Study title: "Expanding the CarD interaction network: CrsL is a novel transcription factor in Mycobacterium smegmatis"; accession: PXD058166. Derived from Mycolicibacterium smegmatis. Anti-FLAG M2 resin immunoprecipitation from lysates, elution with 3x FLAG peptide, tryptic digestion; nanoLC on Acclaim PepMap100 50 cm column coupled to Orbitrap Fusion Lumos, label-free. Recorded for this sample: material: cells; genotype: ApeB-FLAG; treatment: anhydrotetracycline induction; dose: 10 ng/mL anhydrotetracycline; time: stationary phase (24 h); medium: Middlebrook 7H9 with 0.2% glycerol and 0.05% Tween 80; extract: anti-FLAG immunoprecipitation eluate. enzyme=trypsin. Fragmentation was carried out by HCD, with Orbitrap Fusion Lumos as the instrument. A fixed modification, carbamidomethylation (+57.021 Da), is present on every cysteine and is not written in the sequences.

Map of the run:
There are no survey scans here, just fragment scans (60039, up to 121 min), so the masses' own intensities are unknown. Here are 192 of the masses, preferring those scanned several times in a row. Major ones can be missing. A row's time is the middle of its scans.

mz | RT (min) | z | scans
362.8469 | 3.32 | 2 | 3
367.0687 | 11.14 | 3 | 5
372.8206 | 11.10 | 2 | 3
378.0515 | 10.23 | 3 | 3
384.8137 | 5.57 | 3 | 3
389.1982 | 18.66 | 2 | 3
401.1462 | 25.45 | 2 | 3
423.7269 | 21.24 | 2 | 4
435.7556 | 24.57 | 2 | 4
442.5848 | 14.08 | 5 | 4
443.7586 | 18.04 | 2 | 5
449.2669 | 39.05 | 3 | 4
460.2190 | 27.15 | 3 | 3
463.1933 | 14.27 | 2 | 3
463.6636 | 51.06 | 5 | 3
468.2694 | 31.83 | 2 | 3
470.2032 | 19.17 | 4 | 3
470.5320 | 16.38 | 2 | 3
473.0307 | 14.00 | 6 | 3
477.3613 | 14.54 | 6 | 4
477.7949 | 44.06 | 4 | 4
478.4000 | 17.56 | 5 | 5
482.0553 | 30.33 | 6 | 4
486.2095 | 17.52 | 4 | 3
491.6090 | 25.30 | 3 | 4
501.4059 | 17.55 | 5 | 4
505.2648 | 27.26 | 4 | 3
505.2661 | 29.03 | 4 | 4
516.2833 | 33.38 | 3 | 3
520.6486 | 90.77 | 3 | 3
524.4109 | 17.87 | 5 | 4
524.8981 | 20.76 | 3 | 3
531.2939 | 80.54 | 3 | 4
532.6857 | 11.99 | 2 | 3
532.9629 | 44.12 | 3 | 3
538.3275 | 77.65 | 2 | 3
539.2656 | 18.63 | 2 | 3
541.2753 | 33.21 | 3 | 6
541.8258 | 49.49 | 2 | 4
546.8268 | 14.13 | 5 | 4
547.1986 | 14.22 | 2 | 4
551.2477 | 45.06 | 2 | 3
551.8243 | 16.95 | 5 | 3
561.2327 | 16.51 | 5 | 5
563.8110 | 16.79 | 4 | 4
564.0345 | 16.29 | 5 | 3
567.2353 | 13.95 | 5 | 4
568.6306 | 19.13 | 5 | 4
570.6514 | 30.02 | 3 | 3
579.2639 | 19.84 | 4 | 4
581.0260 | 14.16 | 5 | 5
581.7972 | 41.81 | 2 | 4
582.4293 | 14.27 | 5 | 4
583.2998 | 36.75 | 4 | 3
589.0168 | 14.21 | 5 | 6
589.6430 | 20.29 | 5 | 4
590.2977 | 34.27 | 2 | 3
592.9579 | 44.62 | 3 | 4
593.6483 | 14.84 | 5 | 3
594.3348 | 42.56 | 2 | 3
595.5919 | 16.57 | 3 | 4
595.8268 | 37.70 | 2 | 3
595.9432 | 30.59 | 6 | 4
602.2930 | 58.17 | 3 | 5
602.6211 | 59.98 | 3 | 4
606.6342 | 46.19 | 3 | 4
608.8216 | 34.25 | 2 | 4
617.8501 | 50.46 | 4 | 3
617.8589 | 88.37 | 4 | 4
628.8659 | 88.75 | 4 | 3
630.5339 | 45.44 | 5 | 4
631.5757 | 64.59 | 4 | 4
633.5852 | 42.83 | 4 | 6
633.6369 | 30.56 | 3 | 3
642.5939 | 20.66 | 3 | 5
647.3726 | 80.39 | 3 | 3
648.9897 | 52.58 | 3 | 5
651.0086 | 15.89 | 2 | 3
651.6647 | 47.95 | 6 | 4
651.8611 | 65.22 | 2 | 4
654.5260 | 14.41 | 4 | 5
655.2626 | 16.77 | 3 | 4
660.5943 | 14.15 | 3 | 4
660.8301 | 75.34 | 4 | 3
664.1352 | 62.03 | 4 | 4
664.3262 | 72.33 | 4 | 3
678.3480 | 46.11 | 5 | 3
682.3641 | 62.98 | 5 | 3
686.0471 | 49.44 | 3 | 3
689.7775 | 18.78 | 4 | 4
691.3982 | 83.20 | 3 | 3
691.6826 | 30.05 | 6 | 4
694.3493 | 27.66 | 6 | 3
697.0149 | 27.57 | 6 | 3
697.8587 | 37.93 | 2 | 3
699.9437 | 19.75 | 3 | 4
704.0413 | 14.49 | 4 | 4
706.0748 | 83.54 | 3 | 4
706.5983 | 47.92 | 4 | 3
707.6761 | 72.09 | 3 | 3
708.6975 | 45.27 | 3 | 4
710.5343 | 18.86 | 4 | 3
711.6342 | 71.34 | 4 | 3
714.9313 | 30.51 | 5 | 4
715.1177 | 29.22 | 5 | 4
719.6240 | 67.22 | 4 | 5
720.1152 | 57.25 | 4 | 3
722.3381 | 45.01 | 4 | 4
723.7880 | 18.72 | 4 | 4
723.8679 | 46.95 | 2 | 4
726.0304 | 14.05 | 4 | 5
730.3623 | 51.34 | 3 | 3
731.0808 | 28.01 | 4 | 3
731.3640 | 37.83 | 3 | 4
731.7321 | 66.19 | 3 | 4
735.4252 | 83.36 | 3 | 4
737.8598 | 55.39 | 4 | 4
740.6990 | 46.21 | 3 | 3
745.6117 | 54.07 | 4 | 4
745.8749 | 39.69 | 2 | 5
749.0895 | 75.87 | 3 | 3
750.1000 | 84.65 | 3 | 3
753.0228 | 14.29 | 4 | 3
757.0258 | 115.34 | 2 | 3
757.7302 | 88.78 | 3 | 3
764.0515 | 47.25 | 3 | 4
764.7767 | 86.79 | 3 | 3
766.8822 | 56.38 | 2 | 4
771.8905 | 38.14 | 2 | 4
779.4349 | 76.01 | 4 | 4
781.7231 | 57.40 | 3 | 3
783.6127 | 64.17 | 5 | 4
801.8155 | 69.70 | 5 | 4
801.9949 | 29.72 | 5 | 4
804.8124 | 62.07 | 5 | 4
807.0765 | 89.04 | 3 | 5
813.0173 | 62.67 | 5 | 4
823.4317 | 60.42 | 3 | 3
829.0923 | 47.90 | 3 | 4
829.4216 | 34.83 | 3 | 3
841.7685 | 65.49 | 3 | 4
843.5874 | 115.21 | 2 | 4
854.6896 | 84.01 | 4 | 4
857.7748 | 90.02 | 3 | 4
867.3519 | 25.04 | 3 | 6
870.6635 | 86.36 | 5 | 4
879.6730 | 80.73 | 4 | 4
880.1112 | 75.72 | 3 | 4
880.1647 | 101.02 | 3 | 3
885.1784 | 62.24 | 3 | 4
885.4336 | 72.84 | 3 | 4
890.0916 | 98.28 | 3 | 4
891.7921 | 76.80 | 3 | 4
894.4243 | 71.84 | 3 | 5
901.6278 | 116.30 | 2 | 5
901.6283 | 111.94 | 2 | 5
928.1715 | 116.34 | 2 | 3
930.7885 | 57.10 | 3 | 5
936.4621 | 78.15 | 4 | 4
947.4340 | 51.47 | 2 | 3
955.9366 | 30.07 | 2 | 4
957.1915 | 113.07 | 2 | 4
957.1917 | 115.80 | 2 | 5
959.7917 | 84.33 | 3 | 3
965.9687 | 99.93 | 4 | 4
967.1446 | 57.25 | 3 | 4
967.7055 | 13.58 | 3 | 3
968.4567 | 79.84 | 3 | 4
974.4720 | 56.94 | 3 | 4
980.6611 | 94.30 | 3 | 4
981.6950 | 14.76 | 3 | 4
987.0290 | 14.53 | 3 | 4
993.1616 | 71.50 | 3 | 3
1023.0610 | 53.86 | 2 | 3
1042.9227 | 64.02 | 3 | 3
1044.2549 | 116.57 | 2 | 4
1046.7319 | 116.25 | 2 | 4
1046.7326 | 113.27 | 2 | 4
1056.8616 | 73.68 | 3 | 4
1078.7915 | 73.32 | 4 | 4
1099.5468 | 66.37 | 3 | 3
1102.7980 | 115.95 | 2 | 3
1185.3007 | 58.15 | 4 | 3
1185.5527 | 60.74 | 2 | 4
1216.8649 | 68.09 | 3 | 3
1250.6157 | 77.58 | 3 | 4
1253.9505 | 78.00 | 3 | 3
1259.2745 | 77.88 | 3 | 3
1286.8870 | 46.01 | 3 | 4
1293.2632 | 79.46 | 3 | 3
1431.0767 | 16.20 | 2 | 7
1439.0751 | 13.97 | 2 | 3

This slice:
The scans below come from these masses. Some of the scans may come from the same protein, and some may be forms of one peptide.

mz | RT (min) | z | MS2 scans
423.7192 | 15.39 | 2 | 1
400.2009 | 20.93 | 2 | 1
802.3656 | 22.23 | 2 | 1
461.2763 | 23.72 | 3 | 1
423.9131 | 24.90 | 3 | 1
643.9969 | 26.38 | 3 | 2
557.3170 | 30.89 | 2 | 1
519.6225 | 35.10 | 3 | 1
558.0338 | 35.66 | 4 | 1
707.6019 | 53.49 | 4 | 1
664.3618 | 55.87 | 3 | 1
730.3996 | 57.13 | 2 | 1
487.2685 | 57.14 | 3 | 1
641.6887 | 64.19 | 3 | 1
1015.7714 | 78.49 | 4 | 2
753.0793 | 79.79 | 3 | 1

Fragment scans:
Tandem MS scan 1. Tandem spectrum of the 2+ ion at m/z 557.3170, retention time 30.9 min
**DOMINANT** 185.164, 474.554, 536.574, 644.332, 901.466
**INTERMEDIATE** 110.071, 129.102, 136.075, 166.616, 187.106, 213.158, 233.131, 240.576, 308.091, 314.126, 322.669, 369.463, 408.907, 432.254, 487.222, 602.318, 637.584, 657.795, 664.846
Possible peptides:
1) VLSAVPDSGLR, 0.90
Source protein: UDP-N-acetylglucosamine--N-acetylmuramyl-(pentapeptide) pyrophosphoryl-undecaprenol N-acetylglucosamine transferase (murG, A0R016)
Interpreted peaks:
y6 644.33
a2 185.16
y9 901.47
y4 432.25
y6++ 322.67
b2 213.16

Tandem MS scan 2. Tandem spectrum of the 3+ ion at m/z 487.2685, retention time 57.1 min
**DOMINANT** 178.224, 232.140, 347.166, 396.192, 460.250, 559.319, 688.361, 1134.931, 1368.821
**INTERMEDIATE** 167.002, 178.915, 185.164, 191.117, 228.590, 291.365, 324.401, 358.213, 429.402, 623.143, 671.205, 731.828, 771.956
Possible peptides:
1) AFGQAIALEVIDGR, 0.90
Source protein: ABC-type molybdenum transport system, ATPase component (MSMEG_1046, A0QRA5)
Interpreted peaks:
y2 232.14
y6 688.36
y5 559.32
y4 460.25
y3 347.17
a2 191.12

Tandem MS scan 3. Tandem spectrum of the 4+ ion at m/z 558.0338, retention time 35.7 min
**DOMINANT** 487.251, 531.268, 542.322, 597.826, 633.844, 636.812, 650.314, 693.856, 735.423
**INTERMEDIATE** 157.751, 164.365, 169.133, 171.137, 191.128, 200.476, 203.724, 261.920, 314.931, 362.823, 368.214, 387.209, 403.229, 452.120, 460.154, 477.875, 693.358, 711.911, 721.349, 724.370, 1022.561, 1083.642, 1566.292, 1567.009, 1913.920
Possible peptides:
1) KAAESYADQATATYNKLVER, 0.90
Source protein: HBHA-like protein (MSMEG_0919, Q3I5Q7)
Interpreted peaks:
y10++ 597.83
b6 650.31
b5 487.25
a7 693.36
y8 1022.56
b7 721.35
y3 403.23

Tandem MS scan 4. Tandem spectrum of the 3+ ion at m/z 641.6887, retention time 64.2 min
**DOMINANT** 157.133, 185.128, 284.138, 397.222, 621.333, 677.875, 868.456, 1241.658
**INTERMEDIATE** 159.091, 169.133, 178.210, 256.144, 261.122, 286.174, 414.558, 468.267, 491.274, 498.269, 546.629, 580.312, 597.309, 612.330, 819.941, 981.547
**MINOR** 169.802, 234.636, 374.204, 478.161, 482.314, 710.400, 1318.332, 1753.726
Possible peptides:
1) AITPWLPYLGTLEHVGR, 0.99
Source protein: Peptidase (MSMEI_5230, I7GF90)
Interpreted peaks:
y11++ 621.33
y11 1241.66
internal PW 284.14
a2 157.13
b2 185.13
y8 868.46
y7-H2O++ 397.22
y12++ 677.88
y14+++ 546.63
y9 981.55
internal PW-CO 256.14
y11-H2O++ 612.33
internal PY 261.12
imm. W 159.09
b3 286.17
y5 597.31
y4 468.27
y9++ 491.27
y15+++ 580.31
internal ITPW 498.27
y4++ 234.64
internal LPY 374.20
y6 710.40

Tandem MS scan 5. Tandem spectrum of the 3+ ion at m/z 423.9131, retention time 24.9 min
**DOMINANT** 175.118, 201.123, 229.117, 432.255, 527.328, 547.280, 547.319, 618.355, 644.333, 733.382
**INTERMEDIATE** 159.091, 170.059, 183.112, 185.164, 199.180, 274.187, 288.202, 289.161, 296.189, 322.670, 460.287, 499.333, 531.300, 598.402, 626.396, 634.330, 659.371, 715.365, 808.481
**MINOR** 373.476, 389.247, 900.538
Relative to scan 1, this peptide measures about 156.10 Da heavier. Shared peaks include that scan's y4, y6 and y6++.
Possible peptides:
1) RVLSAVPDSGLR, 0.99
Source protein: UDP-N-acetylglucosamine--N-acetylmuramyl-(pentapeptide) pyrophosphoryl-undecaprenol N-acetylglucosamine transferase (murG, A0R016)
Interpreted peaks:
b5 527.33
y4 432.26
y1 175.12
y6 644.33
y5 547.28
a5 499.33
a6 598.40
y6++ 322.67
b6 626.40
y2 288.20

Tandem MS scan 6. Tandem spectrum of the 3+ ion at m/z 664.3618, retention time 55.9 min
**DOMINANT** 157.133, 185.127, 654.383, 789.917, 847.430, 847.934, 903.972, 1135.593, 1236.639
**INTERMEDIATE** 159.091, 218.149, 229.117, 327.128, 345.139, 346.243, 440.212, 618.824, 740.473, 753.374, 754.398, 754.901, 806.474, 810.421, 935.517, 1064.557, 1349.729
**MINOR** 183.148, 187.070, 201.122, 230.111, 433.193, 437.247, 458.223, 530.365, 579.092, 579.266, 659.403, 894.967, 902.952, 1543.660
Possible peptides:
1) ALLDAGTITAEEFEALKAK, 0.99
Source protein: SHOCT domain-containing protein (MSMEI_6110, I7GFL0)
Interpreted peaks:
a2 157.13
y11 1236.64
b2 185.13
y16++ 13C 847.93
y17++ 903.97
y10 1135.59
y15++ 789.92
y16++ 847.43
y9 1064.56
y14++ 13C 754.90
y14++ 754.40
y7 806.47
y8 935.52
internal LD 229.12
y12 1349.73
y3 346.24
internal DAGT 345.14
y2 218.15
y11++ 618.82
y6 659.40
internal AGT 230.11
y2-NH3 201.12
y17-H2O++ 894.97
y5 530.37
internal DA 187.07

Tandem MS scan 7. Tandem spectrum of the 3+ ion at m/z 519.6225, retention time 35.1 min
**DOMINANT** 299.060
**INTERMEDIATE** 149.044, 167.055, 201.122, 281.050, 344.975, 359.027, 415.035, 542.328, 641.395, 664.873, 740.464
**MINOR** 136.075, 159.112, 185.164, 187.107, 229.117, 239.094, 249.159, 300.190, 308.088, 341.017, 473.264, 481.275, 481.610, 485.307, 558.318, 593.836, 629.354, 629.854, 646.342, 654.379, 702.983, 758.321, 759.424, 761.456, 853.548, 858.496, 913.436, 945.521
Possible peptides:
1) DLAAAGISVLHAHGPK, 0.99
Source protein: UDP-N-acetylglucosamine--N-acetylmuramyl-(pentapeptide) pyrophosphoryl-undecaprenol N-acetylglucosamine transferase (murG, A0R016)
Interpreted peaks:
a2 201.12
y14++ 664.87
b2 229.12
y9 945.52
y7 759.42
y11++ 558.32
y15+++ 13C 481.61
y13++ 13C 629.85
y9++ 473.26
y12++ 593.84
y13++ 629.35
y6 646.34
y15+++ 481.28
y8 858.50
Further peaks fit a co-eluting peptide: SVIVVGPQLK/2 at m/z 520.33, with b2 187.11, b3 300.19, y4 485.31, y5 542.33, y6 641.40, y7 740.46, y8 853.55

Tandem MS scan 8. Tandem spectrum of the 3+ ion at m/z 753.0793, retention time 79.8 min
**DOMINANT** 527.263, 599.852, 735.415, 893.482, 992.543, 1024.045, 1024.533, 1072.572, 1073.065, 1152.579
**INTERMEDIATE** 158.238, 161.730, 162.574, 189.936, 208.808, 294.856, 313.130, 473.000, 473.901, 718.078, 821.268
Possible peptides:
1) IPDDEIVRDLVVSAGYAVLGR, 0.90
Source protein: ABC-type molybdenum transport system, ATPase component (MSMEG_1046, A0QRA5)
Interpreted peaks:
y20++ 13C 1073.07
y9 893.48
y7 735.42
b9++ 527.26
y10 992.54
y20++ 1072.57
y19++ 1024.05

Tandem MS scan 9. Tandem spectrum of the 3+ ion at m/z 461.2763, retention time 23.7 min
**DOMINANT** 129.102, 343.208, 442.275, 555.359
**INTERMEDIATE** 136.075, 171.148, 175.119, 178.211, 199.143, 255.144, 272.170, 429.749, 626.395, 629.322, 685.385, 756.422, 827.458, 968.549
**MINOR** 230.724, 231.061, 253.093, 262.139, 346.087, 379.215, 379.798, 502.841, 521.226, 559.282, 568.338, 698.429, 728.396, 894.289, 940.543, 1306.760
Possible peptides:
1) VVSKAEAAALVAPR, 0.99
Source protein: Peptidase (MSMEI_5230, I7GF90)
Interpreted peaks:
y4 442.28
y3 343.21
y5 555.36
b9 827.46
y2 272.17
y2-NH3 255.14
a2 171.15
y6 626.40
y1 175.12
b7 685.39
b8 756.42
y10 968.55
b2 199.14
b10 940.54

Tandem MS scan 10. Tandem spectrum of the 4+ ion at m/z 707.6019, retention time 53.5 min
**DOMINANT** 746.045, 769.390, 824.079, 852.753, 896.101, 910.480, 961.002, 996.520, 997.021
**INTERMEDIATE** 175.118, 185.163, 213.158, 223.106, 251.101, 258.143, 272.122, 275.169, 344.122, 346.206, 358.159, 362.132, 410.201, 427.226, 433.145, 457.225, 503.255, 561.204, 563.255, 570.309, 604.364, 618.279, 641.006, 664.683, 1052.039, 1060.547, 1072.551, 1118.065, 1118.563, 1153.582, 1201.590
Possible peptides:
1) AAESYADQATATYNKLVERGEAALER, 0.90
Source protein: HBHA-like protein (MSMEG_0919, Q3I5Q7)
Interpreted peaks:
y17++ 961.00
y21+++ 769.39
y18++ 13C 997.02
y23+++ 852.75
y16++ 910.48
y18++ 996.52
y20++ 13C 1118.56
y18+++ 664.68
y19++ 1060.55
y21++ 1153.58
y17+++ 641.01
internal SY-CO 223.11
y1 175.12
b3 272.12
y19-NH3++ 1052.04
y20++ 1118.07
internal SY 251.10
Further peaks fit a co-eluting peptide: VLEDLLIDAEQR/2 at m/z 707.38, with b2 213.16, b4 457.23, y4 503.26, b5 570.31, y5 618.28, y9 1072.55, y10 1201.59

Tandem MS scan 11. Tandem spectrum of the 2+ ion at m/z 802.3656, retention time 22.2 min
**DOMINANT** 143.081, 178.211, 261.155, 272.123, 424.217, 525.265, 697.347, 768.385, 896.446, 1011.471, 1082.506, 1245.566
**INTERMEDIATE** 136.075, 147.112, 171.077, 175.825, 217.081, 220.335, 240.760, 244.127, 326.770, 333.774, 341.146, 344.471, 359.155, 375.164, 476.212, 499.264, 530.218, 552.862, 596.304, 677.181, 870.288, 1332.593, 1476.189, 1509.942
Possible peptides:
1) AAESYADQATATYNK, 0.99
Source protein: HBHA-like protein (MSMEG_0919, Q3I5Q7)
Interpreted peaks:
y9 1011.47
y10 1082.51
b2 143.08
y4 525.27
y6 697.35
y3 424.22
y8 896.45
y2 261.16
b3 272.12
y7 768.39
y11 1245.57
y12 1332.59
imm. Y 136.08
b4 359.16
y1 147.11
y5 596.30
internal ES 217.08
a3 244.13
b4-H2O 341.15

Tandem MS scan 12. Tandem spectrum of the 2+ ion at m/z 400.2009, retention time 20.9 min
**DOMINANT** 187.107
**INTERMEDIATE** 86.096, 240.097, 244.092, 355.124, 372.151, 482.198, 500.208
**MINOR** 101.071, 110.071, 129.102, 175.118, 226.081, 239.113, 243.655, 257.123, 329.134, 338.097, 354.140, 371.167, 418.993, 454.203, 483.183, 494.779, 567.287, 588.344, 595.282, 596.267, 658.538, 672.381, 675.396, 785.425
Possible peptides:
1) QQDQIPA, 0.65
Source protein: Conserved membrane protein (MSMEI_5931, I7GG33), if the peptide is right
Interpreted peaks:
y2 187.11
b2-NH3 240.10
b4-H2O 482.20
b3 372.15
imm. L/I 86.10
b3-NH3 355.12
internal QD 244.09
b4 500.21
b3-H2O 354.14
b2-H2O 239.11
b2 257.12
a1 101.07
b4-NH3 483.18
b5-H2O 595.28
b5-NH3 596.27

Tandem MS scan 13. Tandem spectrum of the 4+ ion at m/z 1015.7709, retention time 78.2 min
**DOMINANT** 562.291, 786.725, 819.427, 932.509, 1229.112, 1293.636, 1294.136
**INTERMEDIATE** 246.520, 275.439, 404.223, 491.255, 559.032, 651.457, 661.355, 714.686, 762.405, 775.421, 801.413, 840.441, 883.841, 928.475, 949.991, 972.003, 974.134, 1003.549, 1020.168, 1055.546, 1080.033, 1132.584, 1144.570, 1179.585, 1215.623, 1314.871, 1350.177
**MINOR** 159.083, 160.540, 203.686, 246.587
Possible peptides:
1) LRNQPALEEAATRVETYTDQAVELTQEALGTVASQTR, 0.90
Source protein: HBHA-like protein (MSMEG_0919, Q3I5Q7)
Interpreted peaks:
y8 819.43
b23++ 13C 1294.14
b21+++ 786.73
y5 562.29
b22++ 1229.11
b23++ 1293.64
y9 932.51
y4 491.26
b24++ 1350.18
b19++ 1080.03
b21++ 1179.59
b17++ 972.00
y7 762.41
y10 1003.55
y11 1132.58
y3 404.22
y6 661.36
b14++ 775.42
y8-H2O 801.41

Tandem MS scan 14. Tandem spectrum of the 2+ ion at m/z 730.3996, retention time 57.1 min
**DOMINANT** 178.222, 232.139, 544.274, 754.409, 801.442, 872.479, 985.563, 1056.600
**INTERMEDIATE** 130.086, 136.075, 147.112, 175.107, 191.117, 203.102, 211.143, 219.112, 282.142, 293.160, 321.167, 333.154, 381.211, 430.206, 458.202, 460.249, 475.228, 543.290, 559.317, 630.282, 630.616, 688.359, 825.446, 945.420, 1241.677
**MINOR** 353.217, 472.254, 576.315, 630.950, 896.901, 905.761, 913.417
Same neutral mass as scan 2, at another charge and at about the same time. Recurring here: that scan's y2, y4, y5 and y6.
Possible peptides:
1) AFGQAIALEVIDGR, 0.99
Source protein: ABC-type molybdenum transport system, ATPase component (MSMEG_1046, A0QRA5)
Interpreted peaks:
y8 872.48
y7 801.44
y9 985.56
y10 1056.60
y2 232.14
a2 191.12
y6 688.36
y5 559.32
b2 219.11
internal FGQ 333.15
y12 1241.68
b5 475.23
b5-NH3 458.20
y4 460.25

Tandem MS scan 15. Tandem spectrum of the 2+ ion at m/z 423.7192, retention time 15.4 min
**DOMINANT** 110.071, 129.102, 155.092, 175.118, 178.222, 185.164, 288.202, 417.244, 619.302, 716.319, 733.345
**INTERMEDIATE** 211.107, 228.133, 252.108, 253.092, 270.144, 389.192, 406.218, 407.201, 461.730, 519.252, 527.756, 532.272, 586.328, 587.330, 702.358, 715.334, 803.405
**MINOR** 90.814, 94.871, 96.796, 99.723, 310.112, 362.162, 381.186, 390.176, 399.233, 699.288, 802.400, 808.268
Possible peptides:
1) LNSDELR, 0.99
Source protein: HBHA-like protein (MSMEG_0919, Q3I5Q7)
Interpreted peaks:
y5 619.30
y6 733.35
y2 288.20
y1 175.12
y3 417.24
y6-NH3 716.32
b2-NH3 211.11
b2 228.13
y4 532.27
y6-H2O 715.33
y3-H2O 399.23

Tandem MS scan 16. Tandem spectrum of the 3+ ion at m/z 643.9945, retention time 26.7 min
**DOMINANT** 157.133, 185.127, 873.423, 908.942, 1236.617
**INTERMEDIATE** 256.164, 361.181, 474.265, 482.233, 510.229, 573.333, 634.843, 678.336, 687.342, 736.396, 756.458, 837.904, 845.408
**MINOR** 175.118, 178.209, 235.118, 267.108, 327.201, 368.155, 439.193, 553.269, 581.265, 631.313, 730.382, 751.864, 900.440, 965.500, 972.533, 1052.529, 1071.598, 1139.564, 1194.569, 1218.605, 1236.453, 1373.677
Possible peptides:
1) IAAATEHPSSGTAYVLGER, 0.99
Source protein: ABC-type molybdenum transport system, ATPase component (MSMEG_1046, A0QRA5)
Interpreted peaks:
y17++ 873.42
y12 1236.62
y18++ 908.94
b2 185.13
a2 157.13
y4 474.27
y16++ 837.90
y6 736.40
y3 361.18
y5 573.33
y13-H2O++ 678.34
y13++ 687.34
b3 256.16
b12-H2O++ 553.27
y11 1139.56
b4 327.20
b13 1194.57
y12-H2O 1218.61
y14++ 751.86
y9 965.50
y10 1052.53
internal ATEH 439.19
y13 1373.68
y1 175.12
internal HP 235.12
internal TEH 368.16
internal EH 267.11

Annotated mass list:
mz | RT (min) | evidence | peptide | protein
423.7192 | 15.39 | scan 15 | LNSDELR | HBHA-like protein (Q3I5Q7)
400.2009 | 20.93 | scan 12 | QQDQIPA (uncertain) | Conserved membrane protein (I7GG33), if the peptide is right
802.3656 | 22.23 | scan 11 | AAESYADQATATYNK | HBHA-like protein (Q3I5Q7)
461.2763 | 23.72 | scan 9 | VVSKAEAAALVAPR | Peptidase (I7GF90)
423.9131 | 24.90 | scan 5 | RVLSAVPDSGLR | murG
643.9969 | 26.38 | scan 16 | IAAATEHPSSGTAYVLGER | ABC-type molybdenum transport system, ATPase component (A0QRA5)
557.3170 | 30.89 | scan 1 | VLSAVPDSGLR | murG
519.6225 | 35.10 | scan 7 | DLAAAGISVLHAHGPK | murG
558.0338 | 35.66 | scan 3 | KAAESYADQATATYNKLVER | HBHA-like protein (Q3I5Q7)
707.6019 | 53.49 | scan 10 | AAESYADQATATYNKLVERGEAALER | HBHA-like protein (Q3I5Q7)
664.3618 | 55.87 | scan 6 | ALLDAGTITAEEFEALKAK | SHOCT domain-containing protein (I7GFL0)
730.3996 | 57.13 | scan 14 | AFGQAIALEVIDGR | ABC-type molybdenum transport system, ATPase component (A0QRA5)
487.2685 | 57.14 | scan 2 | AFGQAIALEVIDGR | ABC-type molybdenum transport system, ATPase component (A0QRA5)
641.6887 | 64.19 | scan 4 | AITPWLPYLGTLEHVGR | Peptidase (I7GF90)
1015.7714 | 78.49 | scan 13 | LRNQPALEEAATRVETYTDQAVELTQEALGTVASQTR | HBHA-like protein (Q3I5Q7)
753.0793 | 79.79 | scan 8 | IPDDEIVRDLVVSAGYAVLGR | ABC-type molybdenum transport system, ATPase component (A0QRA5)

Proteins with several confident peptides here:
- Scans 1, 5 and 7: 3 peptides of UDP-N-acetylglucosamine--N-acetylmuramyl-(pentapeptide) pyrophosphoryl-undecaprenol N-acetylglucosamine transferase (murG, A0R016). These scans cover residues 159-170 and 230-245 of its 385 residues.
- Scans 2, 8, 14 and 16: 3 peptides of ABC-type molybdenum transport system, ATPase component (MSMEG_1046, A0QRA5). These scans cover residues 60-78, 102-122 and 252-265 of its 282 residues.
- Scans 3, 10, 11, 13 and 15: 5 peptides of HBHA-like protein (MSMEG_0919, Q3I5Q7). These scans cover residues 77-83 and 93-156 of its 232 residues.
- Scans 4 and 9: 2 peptides of Peptidase (MSMEI_5230, I7GF90). These scans cover residues 21-37 and 94-107 of its 131 residues.